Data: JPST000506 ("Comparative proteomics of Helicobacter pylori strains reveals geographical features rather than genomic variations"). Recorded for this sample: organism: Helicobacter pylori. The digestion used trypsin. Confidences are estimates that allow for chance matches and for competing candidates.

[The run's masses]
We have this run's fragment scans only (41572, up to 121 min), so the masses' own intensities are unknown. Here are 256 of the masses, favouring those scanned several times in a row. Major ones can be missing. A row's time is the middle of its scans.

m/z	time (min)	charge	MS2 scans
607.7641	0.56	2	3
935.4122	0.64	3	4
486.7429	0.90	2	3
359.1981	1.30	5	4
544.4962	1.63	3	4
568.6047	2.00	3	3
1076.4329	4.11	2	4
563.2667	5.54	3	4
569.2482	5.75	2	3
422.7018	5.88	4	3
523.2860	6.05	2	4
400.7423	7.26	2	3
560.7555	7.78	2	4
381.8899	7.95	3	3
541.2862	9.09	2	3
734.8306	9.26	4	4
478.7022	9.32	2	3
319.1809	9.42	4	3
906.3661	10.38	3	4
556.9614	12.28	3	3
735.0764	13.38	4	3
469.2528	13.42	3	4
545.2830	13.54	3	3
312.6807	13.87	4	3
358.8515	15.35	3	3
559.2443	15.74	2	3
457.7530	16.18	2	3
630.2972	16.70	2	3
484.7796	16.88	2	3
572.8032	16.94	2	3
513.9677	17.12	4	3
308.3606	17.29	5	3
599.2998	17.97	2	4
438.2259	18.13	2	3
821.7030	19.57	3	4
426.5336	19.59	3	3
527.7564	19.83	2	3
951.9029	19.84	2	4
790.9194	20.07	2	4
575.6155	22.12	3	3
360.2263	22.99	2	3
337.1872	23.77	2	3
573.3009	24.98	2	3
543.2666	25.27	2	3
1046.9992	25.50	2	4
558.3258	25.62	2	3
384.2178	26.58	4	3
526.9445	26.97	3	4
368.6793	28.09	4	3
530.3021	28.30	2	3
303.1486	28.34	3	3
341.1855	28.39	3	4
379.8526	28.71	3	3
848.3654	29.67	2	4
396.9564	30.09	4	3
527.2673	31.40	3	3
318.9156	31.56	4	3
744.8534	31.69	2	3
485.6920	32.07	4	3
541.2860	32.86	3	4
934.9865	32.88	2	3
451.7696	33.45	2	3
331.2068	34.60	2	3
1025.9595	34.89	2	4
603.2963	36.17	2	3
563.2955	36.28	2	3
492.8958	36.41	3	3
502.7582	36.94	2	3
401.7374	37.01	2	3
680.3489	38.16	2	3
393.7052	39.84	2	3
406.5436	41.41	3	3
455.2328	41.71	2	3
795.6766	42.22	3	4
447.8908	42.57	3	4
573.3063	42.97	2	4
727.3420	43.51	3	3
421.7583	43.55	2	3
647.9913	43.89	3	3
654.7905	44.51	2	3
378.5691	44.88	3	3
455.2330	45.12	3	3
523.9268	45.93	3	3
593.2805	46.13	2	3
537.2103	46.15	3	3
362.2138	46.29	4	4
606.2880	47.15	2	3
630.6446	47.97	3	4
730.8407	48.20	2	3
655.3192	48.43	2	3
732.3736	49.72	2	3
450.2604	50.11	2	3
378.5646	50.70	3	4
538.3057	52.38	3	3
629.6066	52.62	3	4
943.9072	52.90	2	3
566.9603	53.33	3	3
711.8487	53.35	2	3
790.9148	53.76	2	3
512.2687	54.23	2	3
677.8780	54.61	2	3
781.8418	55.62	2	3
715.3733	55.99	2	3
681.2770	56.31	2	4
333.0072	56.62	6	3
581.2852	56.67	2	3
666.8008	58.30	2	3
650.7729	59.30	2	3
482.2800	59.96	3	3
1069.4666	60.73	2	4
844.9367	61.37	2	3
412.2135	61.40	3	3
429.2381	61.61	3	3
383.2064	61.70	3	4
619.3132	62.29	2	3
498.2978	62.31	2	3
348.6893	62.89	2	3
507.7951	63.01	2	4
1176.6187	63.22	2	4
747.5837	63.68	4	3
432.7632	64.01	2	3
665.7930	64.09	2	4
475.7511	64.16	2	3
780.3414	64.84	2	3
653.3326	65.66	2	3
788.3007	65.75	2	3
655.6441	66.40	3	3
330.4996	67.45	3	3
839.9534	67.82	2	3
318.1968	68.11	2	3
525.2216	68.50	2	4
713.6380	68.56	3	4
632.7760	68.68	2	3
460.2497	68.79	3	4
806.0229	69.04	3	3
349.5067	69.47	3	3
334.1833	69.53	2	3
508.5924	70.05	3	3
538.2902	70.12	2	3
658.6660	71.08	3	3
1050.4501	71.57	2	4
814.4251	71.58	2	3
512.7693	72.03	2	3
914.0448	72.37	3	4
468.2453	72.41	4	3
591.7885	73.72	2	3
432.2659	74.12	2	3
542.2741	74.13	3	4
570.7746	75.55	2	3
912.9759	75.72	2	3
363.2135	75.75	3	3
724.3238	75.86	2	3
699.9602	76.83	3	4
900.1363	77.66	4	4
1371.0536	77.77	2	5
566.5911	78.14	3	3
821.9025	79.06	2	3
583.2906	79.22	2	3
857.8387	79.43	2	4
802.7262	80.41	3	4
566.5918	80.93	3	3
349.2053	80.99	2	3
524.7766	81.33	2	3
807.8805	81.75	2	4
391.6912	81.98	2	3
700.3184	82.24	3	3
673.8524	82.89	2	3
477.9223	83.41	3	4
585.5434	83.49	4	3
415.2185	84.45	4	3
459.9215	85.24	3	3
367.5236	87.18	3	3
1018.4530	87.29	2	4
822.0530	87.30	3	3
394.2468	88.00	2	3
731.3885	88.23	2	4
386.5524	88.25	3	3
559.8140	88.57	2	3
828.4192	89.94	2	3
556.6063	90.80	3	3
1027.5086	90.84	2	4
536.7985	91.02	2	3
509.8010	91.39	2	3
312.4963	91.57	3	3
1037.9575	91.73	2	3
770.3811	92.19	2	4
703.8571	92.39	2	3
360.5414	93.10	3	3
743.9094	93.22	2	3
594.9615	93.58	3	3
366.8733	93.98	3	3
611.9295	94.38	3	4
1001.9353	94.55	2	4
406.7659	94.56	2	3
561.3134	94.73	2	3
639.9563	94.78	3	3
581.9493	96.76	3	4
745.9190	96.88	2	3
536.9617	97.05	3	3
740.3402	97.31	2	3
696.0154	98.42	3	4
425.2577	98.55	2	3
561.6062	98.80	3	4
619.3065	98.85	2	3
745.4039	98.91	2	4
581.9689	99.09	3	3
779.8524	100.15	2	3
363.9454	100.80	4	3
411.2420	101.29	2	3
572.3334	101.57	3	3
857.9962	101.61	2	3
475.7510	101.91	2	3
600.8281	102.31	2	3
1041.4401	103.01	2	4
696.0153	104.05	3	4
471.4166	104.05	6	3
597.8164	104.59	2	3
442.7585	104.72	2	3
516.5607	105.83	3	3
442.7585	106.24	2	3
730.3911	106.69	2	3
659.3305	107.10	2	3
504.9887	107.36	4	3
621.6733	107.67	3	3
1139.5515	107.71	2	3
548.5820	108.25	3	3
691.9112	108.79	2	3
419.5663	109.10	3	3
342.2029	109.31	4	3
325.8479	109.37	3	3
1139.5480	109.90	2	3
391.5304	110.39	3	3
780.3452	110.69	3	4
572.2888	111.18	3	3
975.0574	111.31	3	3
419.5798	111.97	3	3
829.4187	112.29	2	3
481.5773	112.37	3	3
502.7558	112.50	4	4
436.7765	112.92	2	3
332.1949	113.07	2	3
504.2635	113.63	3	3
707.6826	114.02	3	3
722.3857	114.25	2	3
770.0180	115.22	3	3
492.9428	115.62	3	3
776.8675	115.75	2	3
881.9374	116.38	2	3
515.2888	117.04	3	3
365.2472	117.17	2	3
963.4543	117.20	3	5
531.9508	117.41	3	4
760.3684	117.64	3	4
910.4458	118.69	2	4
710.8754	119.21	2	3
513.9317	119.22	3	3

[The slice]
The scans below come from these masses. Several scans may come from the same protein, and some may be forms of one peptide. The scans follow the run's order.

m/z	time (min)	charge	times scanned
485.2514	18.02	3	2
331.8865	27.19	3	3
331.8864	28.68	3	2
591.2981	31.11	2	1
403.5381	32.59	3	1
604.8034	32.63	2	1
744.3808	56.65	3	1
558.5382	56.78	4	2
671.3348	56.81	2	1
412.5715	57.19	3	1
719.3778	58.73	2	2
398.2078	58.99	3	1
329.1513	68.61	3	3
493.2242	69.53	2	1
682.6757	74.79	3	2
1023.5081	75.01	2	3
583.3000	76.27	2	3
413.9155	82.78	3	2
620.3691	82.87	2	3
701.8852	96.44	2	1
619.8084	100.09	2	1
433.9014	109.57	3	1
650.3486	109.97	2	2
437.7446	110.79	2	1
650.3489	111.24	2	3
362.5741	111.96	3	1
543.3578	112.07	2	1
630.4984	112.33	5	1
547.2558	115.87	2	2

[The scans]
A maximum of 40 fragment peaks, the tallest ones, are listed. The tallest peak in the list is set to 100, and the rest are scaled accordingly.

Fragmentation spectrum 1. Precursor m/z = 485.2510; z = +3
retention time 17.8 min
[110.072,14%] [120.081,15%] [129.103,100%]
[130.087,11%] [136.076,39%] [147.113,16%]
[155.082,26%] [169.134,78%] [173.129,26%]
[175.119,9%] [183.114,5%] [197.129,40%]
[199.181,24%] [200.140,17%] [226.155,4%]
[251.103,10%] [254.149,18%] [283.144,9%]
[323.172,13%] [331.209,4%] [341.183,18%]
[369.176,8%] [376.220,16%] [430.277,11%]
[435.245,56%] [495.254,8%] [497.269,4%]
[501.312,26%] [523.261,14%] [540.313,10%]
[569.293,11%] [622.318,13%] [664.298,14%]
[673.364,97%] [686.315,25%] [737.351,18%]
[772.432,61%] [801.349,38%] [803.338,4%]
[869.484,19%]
Interpretation: AKPGVSIDYM(+15.99)TQK
Est. probability: 0.99
Annotation: 129.103 (y1-H2O), 130.087 (y1-NH3), 136.076 (Y immonium), 147.113 (y1), 183.114 (b2-NH3), 200.140 (b2), 254.149 (int PGV), 341.183 (int PGVS), 376.220 (y3), 523.261 (y4), 540.313 (b6), 569.293 (int PGVSID), 622.318 (y5-CH4SO), 686.315 (y5), 737.351 (y6-CH4SO), 801.349 (y6)
Apparently also in the isolation window: VPVGDAVVGR/2 at m/z 484.78, with 175.119 (y1), 197.129 (b2), 331.209 (y3), 430.277 (y4), 501.312 (y5), 673.364 (y7), 772.432 (y8), 869.484 (y9)

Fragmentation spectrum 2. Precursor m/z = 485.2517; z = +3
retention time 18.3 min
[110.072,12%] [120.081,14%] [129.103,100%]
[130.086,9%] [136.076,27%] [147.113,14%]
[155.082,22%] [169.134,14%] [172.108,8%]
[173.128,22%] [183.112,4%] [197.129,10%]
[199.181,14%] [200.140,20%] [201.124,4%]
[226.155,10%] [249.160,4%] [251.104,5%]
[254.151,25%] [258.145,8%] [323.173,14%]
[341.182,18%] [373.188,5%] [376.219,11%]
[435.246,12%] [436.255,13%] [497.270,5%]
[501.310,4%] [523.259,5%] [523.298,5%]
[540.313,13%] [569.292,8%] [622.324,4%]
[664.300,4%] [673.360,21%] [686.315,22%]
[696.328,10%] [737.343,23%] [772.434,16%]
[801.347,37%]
Same precursor as scan 1. Recurring here: scan 1's b2, b6, y1, y3, y4, y5 and y6.
Interpretation: AKPGVSIDYM(+15.99)TQK
Est. probability: 0.99
Annotation: 129.103 (y1-H2O), 130.086 (y1-NH3), 136.076 (Y immonium), 147.113 (y1), 183.112 (b2-NH3), 200.140 (b2), 254.151 (int PGV), 258.145 (y2-NH3), 341.182 (int PGVS), 376.219 (y3), 436.255 (b5-NH3), 523.259 (y4), 540.313 (b6), 569.292 (int PGVSID), 622.324 (y5-CH4SO), 686.315 (y5), 737.343 (y6-CH4SO), 801.347 (y6)

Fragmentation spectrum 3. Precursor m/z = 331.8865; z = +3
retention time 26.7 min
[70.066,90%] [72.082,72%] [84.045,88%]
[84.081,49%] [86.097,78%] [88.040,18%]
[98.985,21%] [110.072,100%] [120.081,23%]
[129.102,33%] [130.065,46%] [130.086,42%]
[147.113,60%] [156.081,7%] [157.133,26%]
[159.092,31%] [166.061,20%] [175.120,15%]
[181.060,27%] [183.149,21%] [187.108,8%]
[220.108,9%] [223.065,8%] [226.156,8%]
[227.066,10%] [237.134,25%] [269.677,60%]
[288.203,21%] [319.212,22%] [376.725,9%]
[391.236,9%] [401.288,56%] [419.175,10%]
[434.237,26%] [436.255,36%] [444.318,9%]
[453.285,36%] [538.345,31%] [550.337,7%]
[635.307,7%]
Interpretation: KPLNPIAIK
Est. probability: 0.95
Annotation: 70.066 (P immonium), 84.081 (K-NH3 immonium), 86.097 (L/I immonium), 129.102 (y1-H2O), 130.086 (y1-NH3), 147.113 (y1), 226.156 (b2), 436.255 (b4-NH3), 444.318 (y4), 453.285 (b4), 550.337 (b5)

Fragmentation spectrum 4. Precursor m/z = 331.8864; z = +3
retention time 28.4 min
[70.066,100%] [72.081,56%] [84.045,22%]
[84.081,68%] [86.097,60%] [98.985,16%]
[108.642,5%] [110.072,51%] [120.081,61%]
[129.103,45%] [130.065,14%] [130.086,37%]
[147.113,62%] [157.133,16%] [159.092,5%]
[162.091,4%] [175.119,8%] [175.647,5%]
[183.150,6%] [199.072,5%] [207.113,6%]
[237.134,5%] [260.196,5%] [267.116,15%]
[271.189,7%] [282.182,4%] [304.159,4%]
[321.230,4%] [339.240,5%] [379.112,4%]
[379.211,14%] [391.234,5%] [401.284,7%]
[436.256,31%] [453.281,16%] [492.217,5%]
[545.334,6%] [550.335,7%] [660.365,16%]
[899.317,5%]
The same precursor as scan 3, but 2 min later. Shared peaks include scan 3's b4, b5 and y1.
Interpretation: KPLNPIAIK
Est. probability: 0.99
Annotation: 70.066 (P immonium), 84.081 (K-NH3 immonium), 86.097 (L/I immonium), 129.103 (y1-H2O), 130.086 (y1-NH3), 147.113 (y1), 260.196 (y2), 271.189 (y5^2), 282.182 (int PIA), 321.230 (b3-H2O), 339.240 (b3), 436.256 (b4-NH3), 453.281 (b4), 550.335 (b5)

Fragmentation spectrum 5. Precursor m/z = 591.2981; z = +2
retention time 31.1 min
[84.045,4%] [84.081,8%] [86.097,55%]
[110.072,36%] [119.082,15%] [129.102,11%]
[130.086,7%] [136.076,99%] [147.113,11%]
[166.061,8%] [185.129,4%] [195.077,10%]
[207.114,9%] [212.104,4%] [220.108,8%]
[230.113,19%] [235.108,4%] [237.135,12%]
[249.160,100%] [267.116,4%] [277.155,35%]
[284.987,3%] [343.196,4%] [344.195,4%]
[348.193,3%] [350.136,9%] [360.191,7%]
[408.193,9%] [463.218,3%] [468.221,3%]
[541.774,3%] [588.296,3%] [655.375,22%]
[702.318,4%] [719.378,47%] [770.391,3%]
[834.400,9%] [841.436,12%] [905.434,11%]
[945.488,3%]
Interpretation: IYADPTLM(+15.99)NK
Est. probability: 0.99
Annotation: 84.081 (K-NH3 immonium), 86.097 (L/I immonium), 129.102 (y1-H2O), 130.086 (y1-NH3), 136.076 (Y immonium), 147.113 (y1), 207.114 (int YA-CO), 235.108 (int YA), 249.160 (a2), 277.155 (b2), 344.195 (y3-CH4SO), 348.193 (b3), 350.136 (int YAD), 360.191 (y6^2), 408.193 (y3), 463.218 (b4), 655.375 (y6-CH4SO), 719.378 (y6), 834.400 (y7), 841.436 (y8-CH4SO), 905.434 (y8)

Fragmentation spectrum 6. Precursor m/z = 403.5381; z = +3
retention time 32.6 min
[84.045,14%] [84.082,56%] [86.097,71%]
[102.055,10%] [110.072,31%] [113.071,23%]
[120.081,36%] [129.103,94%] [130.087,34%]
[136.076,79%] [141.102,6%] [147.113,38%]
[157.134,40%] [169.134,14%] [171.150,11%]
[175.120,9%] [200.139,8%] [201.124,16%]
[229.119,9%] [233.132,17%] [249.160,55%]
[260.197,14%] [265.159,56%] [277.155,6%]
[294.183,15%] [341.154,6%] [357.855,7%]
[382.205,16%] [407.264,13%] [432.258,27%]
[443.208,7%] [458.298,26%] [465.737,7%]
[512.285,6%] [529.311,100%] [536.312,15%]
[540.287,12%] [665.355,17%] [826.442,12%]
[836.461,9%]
Interpretation: M(+15.99)LETSSHFLK
Est. probability: 0.90
Annotation: 84.045 (E-H2O immonium), 84.082 (K-NH3 immonium), 86.097 (L/I immonium), 102.055 (E immonium), 110.072 (H immonium), 120.081 (F immonium), 129.103 (y1-H2O), 130.087 (y1-NH3), 147.113 (y1), 233.132 (a2), 260.197 (y2), 382.205 (p-CH4SO^3), 407.264 (y3), 465.737 (y8-H2O^2)

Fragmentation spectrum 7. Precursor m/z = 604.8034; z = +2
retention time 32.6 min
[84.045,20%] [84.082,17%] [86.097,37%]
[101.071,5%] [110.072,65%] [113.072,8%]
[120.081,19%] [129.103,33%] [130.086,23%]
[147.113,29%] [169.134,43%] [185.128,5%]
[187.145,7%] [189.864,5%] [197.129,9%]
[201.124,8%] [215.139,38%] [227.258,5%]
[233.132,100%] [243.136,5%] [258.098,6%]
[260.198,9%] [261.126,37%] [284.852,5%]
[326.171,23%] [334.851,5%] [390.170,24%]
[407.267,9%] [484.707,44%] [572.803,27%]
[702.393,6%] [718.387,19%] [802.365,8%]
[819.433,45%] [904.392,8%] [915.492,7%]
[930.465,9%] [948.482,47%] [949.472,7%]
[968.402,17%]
Same neutral mass as scan 6, at another charge and at about the same time. Recurring here: scan 6's y1, y2 and y3.
Interpretation: M(+15.99)LETSSHFLK
Est. probability: 0.99
Annotation: 84.045 (E-H2O immonium), 84.082 (K-NH3 immonium), 86.097 (L/I immonium), 110.072 (H immonium), 120.081 (F immonium), 129.103 (y1-H2O), 130.086 (y1-NH3), 147.113 (y1), 197.129 (b2-CH4SO), 215.139 (int LE-CO), 233.132 (a2), 243.136 (int LE), 260.198 (y2), 261.126 (b2), 326.171 (b3-CH4SO), 390.170 (b3), 407.267 (y3), 572.803 (p-CH4SO^2), 718.387 (y6), 819.433 (y7), 930.465 (y8-H2O), 948.482 (y8)

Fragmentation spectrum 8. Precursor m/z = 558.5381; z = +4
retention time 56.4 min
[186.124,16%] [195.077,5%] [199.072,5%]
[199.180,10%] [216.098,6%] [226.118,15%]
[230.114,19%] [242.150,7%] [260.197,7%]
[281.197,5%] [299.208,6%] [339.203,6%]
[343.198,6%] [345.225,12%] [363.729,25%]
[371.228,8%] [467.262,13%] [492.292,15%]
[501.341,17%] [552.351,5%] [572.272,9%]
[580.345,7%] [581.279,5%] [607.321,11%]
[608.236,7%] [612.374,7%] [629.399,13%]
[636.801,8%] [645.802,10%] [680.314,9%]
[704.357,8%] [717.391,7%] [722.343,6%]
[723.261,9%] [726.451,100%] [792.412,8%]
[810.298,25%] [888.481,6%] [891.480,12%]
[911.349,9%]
Interpretation: GKIEGYHTSTSESQPQLQLK
Est. probability: 0.90
Annotation: 186.124 (b2), 216.098 (int SQ), 226.118 (int QP), 242.150 (int QL), 260.197 (y2), 281.197 (b3-H2O), 299.208 (b3), 339.203 (int PQL), 363.729 (y6^2), 371.228 (y3-NH3), 467.262 (b5-H2O), 501.341 (y4), 572.272 (b11-H2O^2), 580.345 (int PQLQL), 581.279 (b11^2), 612.374 (y5-NH3), 629.399 (y5), 636.801 (b12-H2O^2), 645.802 (b12^2), 680.314 (b13-H2O^2), 726.451 (y6), 792.412 (y14^2)

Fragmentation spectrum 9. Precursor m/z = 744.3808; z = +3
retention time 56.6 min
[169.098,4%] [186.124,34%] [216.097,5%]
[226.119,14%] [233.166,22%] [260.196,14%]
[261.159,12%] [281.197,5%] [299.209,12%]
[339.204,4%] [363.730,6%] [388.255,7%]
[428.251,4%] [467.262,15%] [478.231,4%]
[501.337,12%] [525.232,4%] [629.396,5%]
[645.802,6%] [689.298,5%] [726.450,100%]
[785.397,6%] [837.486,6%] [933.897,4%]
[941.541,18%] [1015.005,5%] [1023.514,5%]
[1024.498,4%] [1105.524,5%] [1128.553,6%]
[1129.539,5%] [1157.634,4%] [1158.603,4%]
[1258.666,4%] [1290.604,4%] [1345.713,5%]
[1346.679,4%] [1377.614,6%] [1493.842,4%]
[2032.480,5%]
The same neutral mass as scan 8, at another charge and at about the same time. Recurring here: that scan's b2, b3, b12^2, y2, y4, y5, y6 and y6^2.
Interpretation: GKIEGYHTSTSESQPQLQLK
Est. probability: 0.99
Annotation: 169.098 (b2-NH3), 186.124 (b2), 216.097 (int SQ), 226.119 (int QP), 260.196 (y2), 281.197 (b3-H2O), 299.209 (b3), 339.204 (int PQL), 363.730 (y6^2), 388.255 (y3), 428.251 (b4), 467.262 (b5-H2O), 478.231 (b9-H2O^2), 501.337 (y4), 629.396 (y5), 645.802 (b12^2), 726.450 (y6), 785.397 (b7), 837.486 (y7-NH3), 941.541 (y8), 1015.005 (y18-NH3^2), 1023.514 (y18^2), 1258.666 (y11), 1290.604 (b12), 1345.713 (y12), 1377.614 (b13)

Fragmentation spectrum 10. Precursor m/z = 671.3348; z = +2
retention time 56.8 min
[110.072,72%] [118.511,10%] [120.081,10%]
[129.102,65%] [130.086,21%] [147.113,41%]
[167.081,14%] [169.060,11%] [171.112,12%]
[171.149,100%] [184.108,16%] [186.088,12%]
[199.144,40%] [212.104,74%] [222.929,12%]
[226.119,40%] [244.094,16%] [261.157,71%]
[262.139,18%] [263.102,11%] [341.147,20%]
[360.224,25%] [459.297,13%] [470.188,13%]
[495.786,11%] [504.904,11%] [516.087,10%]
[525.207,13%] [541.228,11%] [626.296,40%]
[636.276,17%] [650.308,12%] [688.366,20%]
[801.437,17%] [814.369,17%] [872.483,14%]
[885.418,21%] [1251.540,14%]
Interpretation: PNEEALNDVVNK
Est. probability: 0.99
Annotation: 129.102 (y1-H2O), 130.086 (y1-NH3), 147.113 (y1), 184.108 (a2), 212.104 (b2), 261.157 (y2), 341.147 (b3), 360.224 (y3), 459.297 (y4), 470.188 (b4), 541.228 (b5), 688.366 (y6), 801.437 (y7), 872.483 (y8)

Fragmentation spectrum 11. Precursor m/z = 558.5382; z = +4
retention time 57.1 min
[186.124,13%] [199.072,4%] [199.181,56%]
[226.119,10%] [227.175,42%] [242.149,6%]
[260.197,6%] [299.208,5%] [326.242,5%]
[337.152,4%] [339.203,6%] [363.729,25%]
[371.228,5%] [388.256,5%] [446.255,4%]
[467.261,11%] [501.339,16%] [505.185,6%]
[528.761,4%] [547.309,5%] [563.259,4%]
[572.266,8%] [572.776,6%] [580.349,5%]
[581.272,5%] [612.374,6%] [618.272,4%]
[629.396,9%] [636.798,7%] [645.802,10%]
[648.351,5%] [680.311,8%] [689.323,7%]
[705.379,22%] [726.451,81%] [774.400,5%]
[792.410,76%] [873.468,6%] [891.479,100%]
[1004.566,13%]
Same precursor as scan 8. Shared peaks include scan 8's b3, b12^2, y2, y4, y5, y6, y6^2 and y14^2.
Interpretation: GKIEGYHTSTSESQPQLQLK
Est. probability: 0.99
Annotation: 186.124 (b2), 226.119 (int QP), 242.149 (int QL), 260.197 (y2), 299.208 (b3), 339.203 (int PQL), 363.729 (y6^2), 371.228 (y3-NH3), 388.256 (y3), 467.261 (b5-H2O), 501.339 (y4), 528.761 (b10-H2O^2), 580.349 (int PQLQL), 612.374 (y5-NH3), 629.396 (y5), 636.798 (b12-H2O^2), 645.802 (b12^2), 680.311 (b13-H2O^2), 689.323 (b13^2), 726.451 (y6), 792.410 (y14^2)
Apparently also in the isolation window: ILVSGTTGLEK/2 at m/z 559.33, with 227.175 (b2), 326.242 (b3), 547.309 (y5), 705.379 (y7), 891.479 (y9), 1004.566 (y10)

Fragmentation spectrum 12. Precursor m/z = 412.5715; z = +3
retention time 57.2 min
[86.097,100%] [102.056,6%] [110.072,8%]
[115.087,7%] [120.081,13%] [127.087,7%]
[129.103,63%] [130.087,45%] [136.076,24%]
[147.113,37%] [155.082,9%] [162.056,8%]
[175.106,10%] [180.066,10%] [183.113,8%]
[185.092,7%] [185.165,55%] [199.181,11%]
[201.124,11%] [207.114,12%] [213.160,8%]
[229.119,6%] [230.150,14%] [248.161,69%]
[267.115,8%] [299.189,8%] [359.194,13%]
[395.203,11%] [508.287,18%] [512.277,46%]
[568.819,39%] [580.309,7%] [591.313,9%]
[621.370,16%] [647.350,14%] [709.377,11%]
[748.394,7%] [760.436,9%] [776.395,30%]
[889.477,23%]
Interpretation: VLYRDVIETK
Est. probability: 0.99
Annotation: 86.097 (L/I immonium), 102.056 (E immonium), 129.103 (y1-H2O), 130.087 (y1-NH3), 136.076 (Y immonium), 147.113 (y1), 185.165 (a2), 213.160 (b2), 230.150 (y2-H2O), 248.161 (y2), 359.194 (y3-H2O), 512.277 (y8^2), 568.819 (y9^2), 647.350 (b5)

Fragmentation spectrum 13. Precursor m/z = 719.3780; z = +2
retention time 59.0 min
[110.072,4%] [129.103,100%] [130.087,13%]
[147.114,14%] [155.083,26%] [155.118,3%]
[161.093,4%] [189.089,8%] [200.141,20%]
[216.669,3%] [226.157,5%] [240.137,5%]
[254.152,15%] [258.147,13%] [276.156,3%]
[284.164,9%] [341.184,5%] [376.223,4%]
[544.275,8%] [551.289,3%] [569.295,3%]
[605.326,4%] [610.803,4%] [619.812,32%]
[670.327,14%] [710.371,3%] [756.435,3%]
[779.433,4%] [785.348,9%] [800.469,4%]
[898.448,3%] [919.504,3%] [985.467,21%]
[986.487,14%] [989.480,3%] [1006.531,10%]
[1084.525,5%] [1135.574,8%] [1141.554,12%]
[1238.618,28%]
Against scan 1, this peptide measures about 15.99 Da lighter. The peaks in common include scan 1's b2, y1 and y3. Moved by the same mass: scan 1's y5 to 670.327, y6 to 785.348.
Interpretation: AKPGVSIDYMTQK
Est. probability: 0.90
Annotation: 129.103 (y1-H2O), 130.087 (y1-NH3), 147.114 (y1), 155.083 (int PG), 200.141 (b2), 226.157 (int KP), 254.152 (int PGV), 258.147 (y2-NH3), 341.184 (int PGVS), 376.223 (y3), 569.295 (int PGVSID), 610.803 (y11-H2O^2), 619.812 (y11^2), 670.327 (y5), 710.371 (p-H2O^2), 785.348 (y6), 898.448 (y7), 985.467 (y8), 1141.554 (y10), 1238.618 (y11)

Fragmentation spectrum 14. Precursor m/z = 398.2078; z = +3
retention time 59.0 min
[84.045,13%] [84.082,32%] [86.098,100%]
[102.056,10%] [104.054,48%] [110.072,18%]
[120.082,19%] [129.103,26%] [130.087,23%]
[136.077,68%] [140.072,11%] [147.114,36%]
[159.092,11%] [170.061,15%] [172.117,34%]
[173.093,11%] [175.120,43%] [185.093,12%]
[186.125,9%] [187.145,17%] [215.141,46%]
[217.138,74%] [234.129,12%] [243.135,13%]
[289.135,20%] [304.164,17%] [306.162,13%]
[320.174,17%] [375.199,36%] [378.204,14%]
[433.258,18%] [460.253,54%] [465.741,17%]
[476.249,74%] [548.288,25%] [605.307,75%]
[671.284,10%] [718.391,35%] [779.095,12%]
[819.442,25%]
Compared with scan 7, this peptide measures about 15.99 Da lighter. The peaks in common include scan 7's y1, y6 and y7.
Interpretation: MLETSSHFLK
Est. probability: 0.90
Annotation: 84.045 (E-H2O immonium), 84.082 (K-NH3 immonium), 86.098 (L/I immonium), 102.056 (E immonium), 104.054 (M immonium), 110.072 (H immonium), 120.082 (F immonium), 129.103 (y1-H2O), 130.087 (y1-NH3), 147.114 (y1), 217.138 (a2), 465.741 (y8-H2O^2), 718.391 (y6), 819.442 (y7)
Apparently also in the isolation window: RYLDGLTAER/3 at m/z 398.55, with 175.120 (y1), 304.164 (y2), 320.174 (b2), 375.199 (y3), 433.258 (b3), 476.249 (y4), 605.307 (b5)

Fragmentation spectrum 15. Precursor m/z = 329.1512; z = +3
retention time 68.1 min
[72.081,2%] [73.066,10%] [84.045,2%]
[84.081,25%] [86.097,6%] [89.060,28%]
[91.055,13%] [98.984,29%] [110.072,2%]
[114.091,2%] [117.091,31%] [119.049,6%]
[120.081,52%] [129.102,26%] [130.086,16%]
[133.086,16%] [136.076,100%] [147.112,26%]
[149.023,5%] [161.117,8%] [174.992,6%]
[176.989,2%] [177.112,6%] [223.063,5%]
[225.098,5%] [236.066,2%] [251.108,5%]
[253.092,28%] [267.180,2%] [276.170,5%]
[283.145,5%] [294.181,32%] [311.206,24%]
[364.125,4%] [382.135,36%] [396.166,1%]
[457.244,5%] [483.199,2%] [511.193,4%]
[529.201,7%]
Interpretation: DHEFYFK
Est. probability: 0.99
Annotation: 84.045 (E-H2O immonium), 84.081 (K-NH3 immonium), 110.072 (H immonium), 120.081 (F immonium), 129.102 (y1-H2O), 130.086 (y1-NH3), 136.076 (Y immonium), 147.112 (y1), 225.098 (a2), 253.092 (b2), 276.170 (y2-H2O), 294.181 (y2), 364.125 (b3-H2O), 382.135 (b3), 457.244 (y3), 511.193 (b4-H2O), 529.201 (b4)

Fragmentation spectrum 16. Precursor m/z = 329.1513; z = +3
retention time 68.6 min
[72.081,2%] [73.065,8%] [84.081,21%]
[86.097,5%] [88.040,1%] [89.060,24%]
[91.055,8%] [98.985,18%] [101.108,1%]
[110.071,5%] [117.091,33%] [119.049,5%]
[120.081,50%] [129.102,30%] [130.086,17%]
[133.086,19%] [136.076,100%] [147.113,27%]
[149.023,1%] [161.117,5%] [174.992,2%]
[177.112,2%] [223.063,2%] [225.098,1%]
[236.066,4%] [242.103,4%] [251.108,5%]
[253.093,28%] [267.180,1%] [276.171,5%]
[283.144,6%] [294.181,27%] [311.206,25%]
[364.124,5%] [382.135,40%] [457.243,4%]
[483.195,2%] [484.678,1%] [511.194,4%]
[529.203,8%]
Same precursor as scan 15. Shared peaks include scan 15's b2, b3, b4, y1, y2 and y3.
Interpretation: DHEFYFK
Est. probability: 0.99
Annotation: 84.081 (K-NH3 immonium), 88.040 (a1), 101.108 (K immonium), 110.071 (H immonium), 120.081 (F immonium), 129.102 (y1-H2O), 130.086 (y1-NH3), 136.076 (Y immonium), 147.113 (y1), 225.098 (a2), 253.093 (b2), 276.171 (y2-H2O), 294.181 (y2), 364.124 (b3-H2O), 382.135 (b3), 457.243 (y3), 511.194 (b4-H2O), 529.203 (b4)

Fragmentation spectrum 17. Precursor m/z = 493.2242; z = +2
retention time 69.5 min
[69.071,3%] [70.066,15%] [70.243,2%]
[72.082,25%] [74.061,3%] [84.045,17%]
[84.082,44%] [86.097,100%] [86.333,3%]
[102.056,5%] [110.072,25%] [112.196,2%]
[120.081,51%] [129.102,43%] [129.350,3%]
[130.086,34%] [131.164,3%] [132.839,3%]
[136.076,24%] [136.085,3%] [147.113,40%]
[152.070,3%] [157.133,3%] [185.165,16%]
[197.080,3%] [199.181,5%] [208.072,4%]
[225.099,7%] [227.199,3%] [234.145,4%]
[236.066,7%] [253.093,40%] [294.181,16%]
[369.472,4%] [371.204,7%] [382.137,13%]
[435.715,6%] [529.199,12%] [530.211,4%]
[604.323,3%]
Same neutral mass as scan 16, at another charge. The peaks in common include scan 16's b2, b3, b4, y1 and y2.
Interpretation: DHEFYFK
Est. probability: 0.99
Annotation: 84.045 (E-H2O immonium), 84.082 (K-NH3 immonium), 102.056 (E immonium), 110.072 (H immonium), 120.081 (F immonium), 129.102 (y1-H2O), 130.086 (y1-NH3), 136.076 (Y immonium), 147.113 (y1), 225.099 (a2), 253.093 (b2), 294.181 (y2), 382.137 (b3), 435.715 (y6^2), 529.199 (b4), 604.323 (y4)

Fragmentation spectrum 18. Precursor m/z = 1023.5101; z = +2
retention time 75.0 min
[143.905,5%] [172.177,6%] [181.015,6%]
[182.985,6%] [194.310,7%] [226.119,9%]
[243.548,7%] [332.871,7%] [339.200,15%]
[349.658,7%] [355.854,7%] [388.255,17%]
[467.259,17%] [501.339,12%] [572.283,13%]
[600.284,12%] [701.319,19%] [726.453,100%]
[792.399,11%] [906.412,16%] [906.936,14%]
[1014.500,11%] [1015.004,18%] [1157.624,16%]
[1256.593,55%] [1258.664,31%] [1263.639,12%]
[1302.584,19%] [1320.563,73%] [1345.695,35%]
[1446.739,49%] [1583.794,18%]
Against scan 9, this peptide measures about 185.11 Da lighter. Shared peaks include scan 9's y3, y4, y6, y11 and y12. Shifted by that mass: scan 9's b7 to 600.284 (b5 here).
Interpretation: IEGYHTSTSESQPQLQLK
Est. probability: 0.90
Annotation: 226.119 (int QP), 339.200 (int PQL), 388.255 (y3), 467.259 (int QPQL), 501.339 (y4), 572.283 (a5), 600.284 (b5), 701.319 (b6), 726.453 (y6), 792.399 (y14^2), 1014.500 (p-H2O^2), 1015.004 (p-NH3^2), 1157.624 (y10), 1258.664 (y11), 1302.584 (b12-H2O), 1320.563 (b12), 1345.695 (y12), 1446.739 (y13), 1583.794 (y14)

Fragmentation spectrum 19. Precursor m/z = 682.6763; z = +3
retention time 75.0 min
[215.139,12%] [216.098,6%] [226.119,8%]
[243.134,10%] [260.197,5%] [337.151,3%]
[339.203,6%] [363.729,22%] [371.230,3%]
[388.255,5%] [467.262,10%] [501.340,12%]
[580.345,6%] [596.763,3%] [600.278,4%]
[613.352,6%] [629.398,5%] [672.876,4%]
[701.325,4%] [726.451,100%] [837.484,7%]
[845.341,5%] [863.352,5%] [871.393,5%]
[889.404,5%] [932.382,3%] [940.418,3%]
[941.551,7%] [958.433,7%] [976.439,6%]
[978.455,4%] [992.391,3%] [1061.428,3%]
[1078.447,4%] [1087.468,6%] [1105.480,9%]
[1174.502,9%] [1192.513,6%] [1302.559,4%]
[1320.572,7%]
The same neutral mass as scan 18, at another charge and at about the same time. Recurring here: scan 18's b5, b6, b12, y3, y4 and y6.
Interpretation: IEGYHTSTSESQPQLQLK
Est. probability: 0.99
Annotation: 215.139 (a2), 216.098 (int SQ), 226.119 (int QP), 243.134 (b2), 260.197 (y2), 339.203 (int PQL), 363.729 (y6^2), 371.230 (y3-NH3), 388.255 (y3), 467.262 (int QPQL), 501.340 (y4), 580.345 (int PQLQL), 596.763 (b11^2), 600.278 (b5), 629.398 (y5), 701.325 (b6), 726.451 (y6), 837.484 (y7-NH3), 871.393 (b8-H2O), 889.404 (b8), 941.551 (y8), 958.433 (b9-H2O), 976.439 (b9), 1087.468 (b10-H2O), 1105.480 (b10), 1174.502 (b11-H2O), 1192.513 (b11), 1302.559 (b12-H2O), 1320.572 (b12)

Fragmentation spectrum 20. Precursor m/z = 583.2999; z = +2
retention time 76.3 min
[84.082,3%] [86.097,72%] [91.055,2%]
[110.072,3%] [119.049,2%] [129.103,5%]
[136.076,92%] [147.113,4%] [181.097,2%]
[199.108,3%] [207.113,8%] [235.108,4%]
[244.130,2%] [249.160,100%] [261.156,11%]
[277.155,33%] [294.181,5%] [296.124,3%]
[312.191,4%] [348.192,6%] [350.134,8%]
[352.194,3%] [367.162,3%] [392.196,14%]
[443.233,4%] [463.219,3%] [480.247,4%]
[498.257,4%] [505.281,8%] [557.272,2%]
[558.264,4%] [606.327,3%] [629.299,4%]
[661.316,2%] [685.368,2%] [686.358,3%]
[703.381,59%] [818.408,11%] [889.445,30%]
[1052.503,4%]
Against scan 5, this peptide measures about 16.00 Da lighter. Recurring here: that scan's b2, b3, b4 and y1. Shifted by that mass, divided by the ion's charge: that scan's y3 to 392.196, y6 to 703.381, y6^2 to 352.194, y7 to 818.408, y8 to 889.445.
Interpretation: IYADPTLMNK
Est. probability: 0.99
Annotation: 84.082 (K-NH3 immonium), 86.097 (L/I immonium), 129.103 (y1-H2O), 136.076 (Y immonium), 147.113 (y1), 181.097 (int PT-H2O), 199.108 (int PT), 207.113 (int YA-CO), 235.108 (int YA), 244.130 (y2-NH3), 249.160 (a2), 261.156 (y2), 277.155 (b2), 294.181 (int PTL-H2O), 312.191 (int PTL), 348.192 (b3), 350.134 (int YAD), 352.194 (y6^2), 392.196 (y3), 443.233 (int PTLM), 463.219 (b4), 505.281 (y4), 557.272 (int PTLMN), 606.327 (y5), 661.316 (b6), 685.368 (y6-H2O), 686.358 (y6-NH3), 703.381 (y6), 818.408 (y7), 889.445 (y8), 1052.503 (y9)

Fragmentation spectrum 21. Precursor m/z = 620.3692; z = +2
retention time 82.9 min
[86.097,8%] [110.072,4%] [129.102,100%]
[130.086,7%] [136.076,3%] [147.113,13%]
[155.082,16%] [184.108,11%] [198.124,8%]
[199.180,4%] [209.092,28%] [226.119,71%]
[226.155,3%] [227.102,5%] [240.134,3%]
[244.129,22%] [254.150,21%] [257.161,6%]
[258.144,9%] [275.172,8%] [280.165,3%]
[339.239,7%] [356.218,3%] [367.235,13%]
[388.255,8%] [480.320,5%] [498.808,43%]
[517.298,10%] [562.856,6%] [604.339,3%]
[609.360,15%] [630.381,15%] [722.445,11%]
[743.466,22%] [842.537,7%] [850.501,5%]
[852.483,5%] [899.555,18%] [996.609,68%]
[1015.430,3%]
Interpretation: DKPGVILEIQK
Est. probability: 0.99
Annotation: 86.097 (L/I immonium), 129.102 (y1-H2O), 130.086 (y1-NH3), 147.113 (y1), 155.082 (int PG), 226.119 (b2-H2O), 226.155 (int KP), 227.102 (b2-NH3), 240.134 (b5-H2O^2), 244.129 (b2), 254.150 (int PGV), 257.161 (y2-H2O), 258.144 (y2-NH3), 275.172 (y2), 356.218 (int ILE), 367.235 (int PGVI), 388.255 (y3), 480.320 (int PGVIL), 498.808 (y9^2), 517.298 (y4), 562.856 (y10^2), 609.360 (int PGVILE), 630.381 (y5), 743.466 (y6), 842.537 (y7), 852.483 (b8), 899.555 (y8), 996.609 (y9)

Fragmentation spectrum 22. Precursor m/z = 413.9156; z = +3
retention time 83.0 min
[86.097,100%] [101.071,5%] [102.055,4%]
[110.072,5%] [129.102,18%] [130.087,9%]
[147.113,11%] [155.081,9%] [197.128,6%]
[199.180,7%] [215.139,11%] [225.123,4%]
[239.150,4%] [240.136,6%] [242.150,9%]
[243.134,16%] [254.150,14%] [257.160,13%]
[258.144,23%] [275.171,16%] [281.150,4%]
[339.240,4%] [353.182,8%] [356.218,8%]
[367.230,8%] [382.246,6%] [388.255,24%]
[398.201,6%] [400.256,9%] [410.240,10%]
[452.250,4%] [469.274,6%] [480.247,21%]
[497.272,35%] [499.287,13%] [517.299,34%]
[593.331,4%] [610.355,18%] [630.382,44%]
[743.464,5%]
Same neutral mass as scan 21, in a different charge state and at about the same time. Shared peaks include that scan's y1, y2, y3, y4, y5 and y6.
Interpretation: DKPGVILEIQK
Est. probability: 0.99
Annotation: 86.097 (L/I immonium), 101.071 (Q immonium), 102.055 (E immonium), 129.102 (y1-H2O), 130.087 (y1-NH3), 147.113 (y1), 155.081 (int PG), 215.139 (int LE-CO), 225.123 (int LE-H2O), 240.136 (b5-H2O^2), 242.150 (int IQ), 243.134 (int LE), 254.150 (int PGV), 257.160 (y2-H2O), 258.144 (y2-NH3), 275.171 (y2), 356.218 (int ILE), 367.230 (int PGVI), 382.246 (int KPGV), 388.255 (y3), 398.201 (b4), 469.274 (a5), 480.247 (b5-NH3), 497.272 (b5), 499.287 (y4-H2O), 517.299 (y4), 593.331 (b6-NH3), 610.355 (b6), 630.382 (y5), 743.464 (y6)

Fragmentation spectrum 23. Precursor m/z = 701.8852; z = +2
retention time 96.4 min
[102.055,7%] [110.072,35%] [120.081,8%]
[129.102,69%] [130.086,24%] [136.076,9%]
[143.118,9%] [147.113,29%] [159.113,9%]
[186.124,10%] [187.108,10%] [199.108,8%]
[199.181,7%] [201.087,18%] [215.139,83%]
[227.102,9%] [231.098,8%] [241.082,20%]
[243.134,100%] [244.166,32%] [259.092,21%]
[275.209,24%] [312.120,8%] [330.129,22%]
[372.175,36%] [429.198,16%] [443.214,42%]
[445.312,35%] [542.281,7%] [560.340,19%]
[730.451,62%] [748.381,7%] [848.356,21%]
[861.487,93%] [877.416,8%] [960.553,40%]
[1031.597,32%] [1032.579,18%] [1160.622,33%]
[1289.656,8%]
Interpretation: IEEAVMGIDGIKK
Est. probability: 0.99
Annotation: 102.055 (E immonium), 129.102 (y1-H2O), 130.086 (y1-NH3), 147.113 (y1), 201.087 (int EA), 215.139 (a2), 231.098 (int EE-CO), 241.082 (int EE-H2O), 243.134 (b2), 259.092 (int EE), 275.209 (y2), 312.120 (int EEA-H2O), 330.129 (int EEA), 372.175 (b3), 429.198 (int EEAV), 443.214 (b4), 445.312 (y4), 542.281 (b5), 560.340 (y5), 730.451 (y7), 861.487 (y8), 960.553 (y9), 1031.597 (y10), 1160.622 (y11), 1289.656 (y12)

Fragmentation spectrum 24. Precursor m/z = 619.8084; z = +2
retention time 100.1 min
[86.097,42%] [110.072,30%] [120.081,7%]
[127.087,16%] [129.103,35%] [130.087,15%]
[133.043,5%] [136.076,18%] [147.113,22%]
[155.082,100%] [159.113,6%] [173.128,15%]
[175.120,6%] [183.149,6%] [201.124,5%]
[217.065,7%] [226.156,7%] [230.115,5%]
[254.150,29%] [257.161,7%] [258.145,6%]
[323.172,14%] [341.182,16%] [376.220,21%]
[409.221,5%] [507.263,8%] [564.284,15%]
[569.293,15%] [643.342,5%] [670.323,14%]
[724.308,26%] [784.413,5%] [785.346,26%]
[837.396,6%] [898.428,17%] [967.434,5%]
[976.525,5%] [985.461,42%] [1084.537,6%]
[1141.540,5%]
Relative to scan 13, this peptide measures about 199.14 Da lighter. Shared peaks include scan 13's y1, y3, y5, y6, y7 and y8.
Interpretation: PGVSIDYMTQK
Est. probability: 0.99
Annotation: 86.097 (L/I immonium), 127.087 (a2), 129.103 (y1-H2O), 130.087 (y1-NH3), 136.076 (Y immonium), 147.113 (y1), 155.082 (b2), 173.128 (int SI-CO), 201.124 (int SI), 226.156 (a3), 230.115 (int TQ), 254.150 (b3), 257.161 (y2-H2O), 258.145 (y2-NH3), 323.172 (b4-H2O), 341.182 (b4), 376.220 (y3), 507.263 (y4), 569.293 (b6), 670.323 (y5), 785.346 (y6), 898.428 (y7), 985.461 (y8), 1084.537 (y9)

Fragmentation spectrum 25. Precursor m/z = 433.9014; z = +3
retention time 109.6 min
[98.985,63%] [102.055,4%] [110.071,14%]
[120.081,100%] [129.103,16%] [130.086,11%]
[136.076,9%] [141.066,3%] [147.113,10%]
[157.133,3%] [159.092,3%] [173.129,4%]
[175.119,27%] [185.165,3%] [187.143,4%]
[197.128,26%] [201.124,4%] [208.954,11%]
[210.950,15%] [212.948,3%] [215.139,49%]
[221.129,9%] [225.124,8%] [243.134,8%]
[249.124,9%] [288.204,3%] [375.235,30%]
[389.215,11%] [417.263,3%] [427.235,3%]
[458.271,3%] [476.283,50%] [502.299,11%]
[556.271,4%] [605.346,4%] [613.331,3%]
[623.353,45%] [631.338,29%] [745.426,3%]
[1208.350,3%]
Interpretation: IAGANEIEIVDR
Est. probability: 0.90
Annotation: 102.055 (E immonium), 157.133 (a2), 175.119 (y1), 389.215 (y3), 427.235 (b5), 502.299 (y4), 556.271 (b6), 613.331 (y5-H2O), 631.338 (y5)

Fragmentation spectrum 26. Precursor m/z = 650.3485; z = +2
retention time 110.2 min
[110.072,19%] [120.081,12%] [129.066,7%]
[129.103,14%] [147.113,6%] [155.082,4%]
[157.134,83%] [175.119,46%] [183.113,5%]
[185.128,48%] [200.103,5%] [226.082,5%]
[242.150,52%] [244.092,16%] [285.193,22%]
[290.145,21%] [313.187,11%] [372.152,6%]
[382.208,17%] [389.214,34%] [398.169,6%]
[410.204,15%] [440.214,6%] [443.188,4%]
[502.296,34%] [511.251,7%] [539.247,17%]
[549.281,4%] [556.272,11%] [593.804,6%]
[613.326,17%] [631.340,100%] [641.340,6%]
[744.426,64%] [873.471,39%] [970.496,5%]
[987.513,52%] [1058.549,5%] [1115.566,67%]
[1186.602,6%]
The same neutral mass as scan 25, at another charge. Shared peaks include scan 25's b6, y1, y3, y4 and y5.
Interpretation: IAGANEIEIVDR
Est. probability: 0.99
Annotation: 129.066 (int AG), 157.134 (a2), 175.119 (y1), 185.128 (b2), 200.103 (int AGA), 226.082 (int NE-H2O), 242.150 (b3), 244.092 (int NE), 285.193 (a4), 290.145 (y2), 313.187 (b4), 372.152 (int GANE), 389.214 (y3), 410.204 (b5-NH3), 502.296 (y4), 539.247 (b6-NH3), 549.281 (y10-H2O^2), 556.272 (b6), 593.804 (y11^2), 613.326 (y5-H2O), 631.340 (y5), 641.340 (p-H2O^2), 744.426 (y6), 873.471 (y7), 987.513 (y8), 1058.549 (y9), 1115.566 (y10), 1186.602 (y11)

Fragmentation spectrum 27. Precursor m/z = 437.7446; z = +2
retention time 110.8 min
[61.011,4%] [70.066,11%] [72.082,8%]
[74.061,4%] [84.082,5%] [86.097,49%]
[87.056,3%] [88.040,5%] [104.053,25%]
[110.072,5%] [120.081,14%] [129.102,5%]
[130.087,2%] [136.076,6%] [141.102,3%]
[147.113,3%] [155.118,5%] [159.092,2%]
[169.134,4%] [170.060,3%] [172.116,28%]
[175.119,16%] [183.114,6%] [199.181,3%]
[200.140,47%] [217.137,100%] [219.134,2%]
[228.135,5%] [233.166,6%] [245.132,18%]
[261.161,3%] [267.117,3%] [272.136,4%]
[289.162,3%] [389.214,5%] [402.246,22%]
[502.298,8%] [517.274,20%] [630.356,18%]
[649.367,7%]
Interpretation: MLLDINR
Est. probability: 0.99
Annotation: 86.097 (L/I immonium), 87.056 (N immonium), 88.040 (D immonium), 104.053 (M immonium), 175.119 (y1), 200.140 (int IN-CO), 217.137 (a2), 228.135 (int IN), 245.132 (b2), 272.136 (y2-NH3), 289.162 (y2), 402.246 (y3), 517.274 (y4), 630.356 (y5)

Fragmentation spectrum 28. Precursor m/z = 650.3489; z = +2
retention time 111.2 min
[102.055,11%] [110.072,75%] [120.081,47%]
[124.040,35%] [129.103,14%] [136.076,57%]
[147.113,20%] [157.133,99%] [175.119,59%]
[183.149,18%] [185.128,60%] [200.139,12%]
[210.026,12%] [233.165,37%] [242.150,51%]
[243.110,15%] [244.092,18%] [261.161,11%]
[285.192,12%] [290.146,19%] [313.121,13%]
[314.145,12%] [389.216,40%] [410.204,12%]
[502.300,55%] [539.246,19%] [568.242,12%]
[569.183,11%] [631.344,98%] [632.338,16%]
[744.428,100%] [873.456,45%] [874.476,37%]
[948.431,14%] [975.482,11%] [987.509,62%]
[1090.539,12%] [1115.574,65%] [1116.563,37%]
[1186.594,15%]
Same precursor as scan 26. Shared peaks include that scan's y3, y4, y5, y6, y7, y8, y10 and y11.
Interpretation: IAGANEIEIVDR
Est. probability: 0.99
Annotation: 102.055 (E immonium), 157.133 (a2), 175.119 (y1), 185.128 (b2), 242.150 (b3), 243.110 (int GAN), 244.092 (int NE), 290.146 (y2), 314.145 (int AGAN), 389.216 (y3), 410.204 (b5-NH3), 502.300 (y4), 539.246 (b6-NH3), 631.344 (y5), 744.428 (y6), 873.456 (y7), 987.509 (y8), 1115.574 (y10), 1186.594 (y11)

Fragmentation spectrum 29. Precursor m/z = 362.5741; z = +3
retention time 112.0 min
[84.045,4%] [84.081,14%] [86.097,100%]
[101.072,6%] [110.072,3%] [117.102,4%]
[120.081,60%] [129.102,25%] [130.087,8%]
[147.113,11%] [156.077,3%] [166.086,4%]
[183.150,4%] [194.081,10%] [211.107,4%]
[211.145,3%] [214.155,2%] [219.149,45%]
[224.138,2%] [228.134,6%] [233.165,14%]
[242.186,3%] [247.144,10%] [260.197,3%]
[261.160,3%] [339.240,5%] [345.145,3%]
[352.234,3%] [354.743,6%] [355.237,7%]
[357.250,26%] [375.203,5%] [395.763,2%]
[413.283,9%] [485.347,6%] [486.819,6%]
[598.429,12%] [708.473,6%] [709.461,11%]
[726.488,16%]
Interpretation: IFVQLKPLK
Est. probability: 0.99
Annotation: 84.045 (Q-NH3 immonium), 84.081 (K-NH3 immonium), 86.097 (L/I immonium), 101.072 (Q immonium), 120.081 (F immonium), 129.102 (y1-H2O), 130.087 (y1-NH3), 147.113 (y1), 183.150 (int PL-CO), 211.145 (int PL), 219.149 (int FV-CO), 228.134 (int VQ), 233.165 (a2), 242.186 (y2-H2O), 247.144 (int FV), 260.197 (y2), 261.160 (b2), 339.240 (y3-H2O), 355.237 (y6-NH3^2), 357.250 (y3), 375.203 (int FVQ), 413.283 (y7^2), 485.347 (y4), 486.819 (y8^2), 598.429 (y5), 709.461 (y6-NH3), 726.488 (y6)

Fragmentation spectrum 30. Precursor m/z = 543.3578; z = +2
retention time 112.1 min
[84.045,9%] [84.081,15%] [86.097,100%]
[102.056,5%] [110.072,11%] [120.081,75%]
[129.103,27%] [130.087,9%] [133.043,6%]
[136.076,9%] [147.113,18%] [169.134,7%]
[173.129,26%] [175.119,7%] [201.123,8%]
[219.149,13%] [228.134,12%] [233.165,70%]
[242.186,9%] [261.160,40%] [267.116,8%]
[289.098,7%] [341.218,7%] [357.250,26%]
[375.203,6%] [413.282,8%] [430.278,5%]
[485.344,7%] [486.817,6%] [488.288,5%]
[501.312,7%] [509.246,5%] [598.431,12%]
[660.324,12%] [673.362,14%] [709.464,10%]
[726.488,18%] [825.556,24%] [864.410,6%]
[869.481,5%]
Same neutral mass as scan 29, at another charge and at about the same time. The peaks in common include scan 29's b2, y1, y3, y4, y5, y6, y7^2 and y8^2.
Interpretation: IFVQLKPLK
Est. probability: 0.99
Annotation: 84.045 (Q-NH3 immonium), 84.081 (K-NH3 immonium), 86.097 (L/I immonium), 120.081 (F immonium), 129.103 (y1-H2O), 130.087 (y1-NH3), 147.113 (y1), 228.134 (int VQ), 233.165 (a2), 242.186 (y2-H2O), 261.160 (b2), 341.218 (int VQL), 357.250 (y3), 375.203 (int FVQ), 413.282 (y7^2), 485.344 (y4), 486.817 (y8^2), 488.288 (b4), 598.431 (y5), 709.464 (y6-NH3), 726.488 (y6), 825.556 (y7)

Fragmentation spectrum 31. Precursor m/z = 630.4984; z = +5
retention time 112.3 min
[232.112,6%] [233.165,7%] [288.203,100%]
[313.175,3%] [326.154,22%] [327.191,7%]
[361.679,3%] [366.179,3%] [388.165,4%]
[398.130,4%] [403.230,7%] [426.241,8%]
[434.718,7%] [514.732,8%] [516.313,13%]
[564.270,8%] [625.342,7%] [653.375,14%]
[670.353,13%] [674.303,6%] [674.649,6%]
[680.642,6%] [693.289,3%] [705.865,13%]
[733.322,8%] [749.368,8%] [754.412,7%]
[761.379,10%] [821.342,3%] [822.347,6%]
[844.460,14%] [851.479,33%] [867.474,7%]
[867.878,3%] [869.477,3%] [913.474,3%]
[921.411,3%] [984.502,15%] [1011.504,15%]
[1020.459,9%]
Interpretation: KRNPENEC(+57.02)VNC(+57.02)LHC(+57.02)VQVC(+57.02)PTHIDIR
Est. probability: 0.99
Annotation: 288.203 (y2), 313.175 (b5^2), 327.191 (y5^2), 361.679 (b6-NH3^2), 366.179 (int HID), 388.165 (int NC(+57.02)L), 403.230 (y3), 426.241 (y7^2), 434.718 (b7^2), 514.732 (b8^2), 516.313 (y4), 564.270 (b9^2), 625.342 (b5), 653.375 (y5), 674.649 (y16^3), 749.368 (y12^2), 851.479 (y7), 1011.504 (y8)

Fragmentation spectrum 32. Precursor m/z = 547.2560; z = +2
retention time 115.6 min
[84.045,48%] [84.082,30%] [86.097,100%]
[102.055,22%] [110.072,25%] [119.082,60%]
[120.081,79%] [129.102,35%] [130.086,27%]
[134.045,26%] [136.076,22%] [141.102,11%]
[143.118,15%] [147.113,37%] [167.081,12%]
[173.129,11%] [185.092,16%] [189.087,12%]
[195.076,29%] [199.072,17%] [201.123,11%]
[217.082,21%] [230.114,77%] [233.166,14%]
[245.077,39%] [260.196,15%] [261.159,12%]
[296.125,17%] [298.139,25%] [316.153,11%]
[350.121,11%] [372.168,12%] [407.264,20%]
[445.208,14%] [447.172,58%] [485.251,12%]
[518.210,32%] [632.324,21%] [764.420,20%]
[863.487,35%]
Interpretation: ESVFIAPSED
Est. probability: 0.99
Annotation: 84.045 (E-H2O immonium), 86.097 (L/I immonium), 102.055 (a1), 120.081 (F immonium), 134.045 (y1), 167.081 (int PS-H2O), 185.092 (int PS), 189.087 (a2), 199.072 (b2-H2O), 217.082 (b2), 233.166 (int FI-CO), 245.077 (y2-H2O), 261.159 (int FI), 298.139 (b3-H2O), 316.153 (b3), 350.121 (y3), 445.208 (b4-H2O), 447.172 (y4), 518.210 (y5)

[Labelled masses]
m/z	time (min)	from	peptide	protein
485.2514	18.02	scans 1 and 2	AKPGVSIDYM(+15.99)TQK	hefC
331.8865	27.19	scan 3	KPLNPIAIK	Cytochrome c oxidase accessory protein CcoG (A0AAX0RKR5)
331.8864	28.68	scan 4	KPLNPIAIK	Cytochrome c oxidase accessory protein CcoG (A0AAX0RKR5)
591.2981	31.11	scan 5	IYADPTLM(+15.99)NK	hefC
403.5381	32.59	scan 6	M(+15.99)LETSSHFLK	Cytochrome c oxidase accessory protein CcoG (A0AAX0RKR5)
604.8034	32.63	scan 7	M(+15.99)LETSSHFLK	Cytochrome c oxidase accessory protein CcoG (A0AAX0RKR5)
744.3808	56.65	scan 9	GKIEGYHTSTSESQPQLQLK	hefC
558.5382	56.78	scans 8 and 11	GKIEGYHTSTSESQPQLQLK	hefC
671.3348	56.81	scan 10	PNEEALNDVVNK	hefC
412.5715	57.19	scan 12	VLYRDVIETK	Cytochrome c oxidase accessory protein CcoG (A0AAX0RKR5)
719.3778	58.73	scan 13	AKPGVSIDYMTQK	hefC
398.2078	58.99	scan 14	MLETSSHFLK	Cytochrome c oxidase accessory protein CcoG (A0AAX0RKR5)
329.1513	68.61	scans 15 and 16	DHEFYFK	Cytochrome c oxidase accessory protein CcoG (A0AAX0RKR5)
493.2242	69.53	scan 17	DHEFYFK	Cytochrome c oxidase accessory protein CcoG (A0AAX0RKR5)
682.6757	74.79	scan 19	IEGYHTSTSESQPQLQLK	hefC
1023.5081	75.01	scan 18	IEGYHTSTSESQPQLQLK	hefC
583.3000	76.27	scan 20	IYADPTLMNK	hefC
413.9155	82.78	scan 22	DKPGVILEIQK	hefC
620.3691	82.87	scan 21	DKPGVILEIQK	hefC
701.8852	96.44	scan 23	IEEAVMGIDGIKK	hefC
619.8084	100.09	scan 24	PGVSIDYMTQK	hefC
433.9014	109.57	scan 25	IAGANEIEIVDR	hefC
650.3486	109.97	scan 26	IAGANEIEIVDR	hefC
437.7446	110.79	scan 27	MLLDINR	Cytochrome c oxidase accessory protein CcoG (A0AAX0RKR5)
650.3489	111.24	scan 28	IAGANEIEIVDR	hefC
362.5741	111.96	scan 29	IFVQLKPLK	hefC
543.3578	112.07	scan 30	IFVQLKPLK	hefC
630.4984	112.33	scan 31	KRNPENEC(+57.02)VNC(+57.02)LHC(+57.02)VQVC(+57.02)PTHIDIR	Cytochrome c oxidase accessory protein CcoG (A0AAX0RKR5)
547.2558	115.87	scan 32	ESVFIAPSED	Cytochrome c oxidase accessory protein CcoG (A0AAX0RKR5)

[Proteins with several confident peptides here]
- Scans 1, 2, 5, 8, 9, 10, 11, 13, 18, 19, 20, 21, 22, 23, 24, 25, 26, 28, 29 and 30: 10 peptides of Efflux RND transporter permease subunit HefC (hefC, A0A7K1P0W8). These scans cover residues 65-77, 98-109, 183-192, 269-291, 554-566, 600-608 and 689-708 of its 1026 residues.
- Scans 3, 4, 6, 7, 12, 14, 15, 16, 17, 27, 31 and 32: 7 peptides of Cytochrome c oxidase accessory protein CcoG (BB432_00365, A0AAX0RKR5). These scans cover residues 1-10, 99-108, 242-266, 341-347, 375-381, 392-400 and 449-458 of its 458 residues.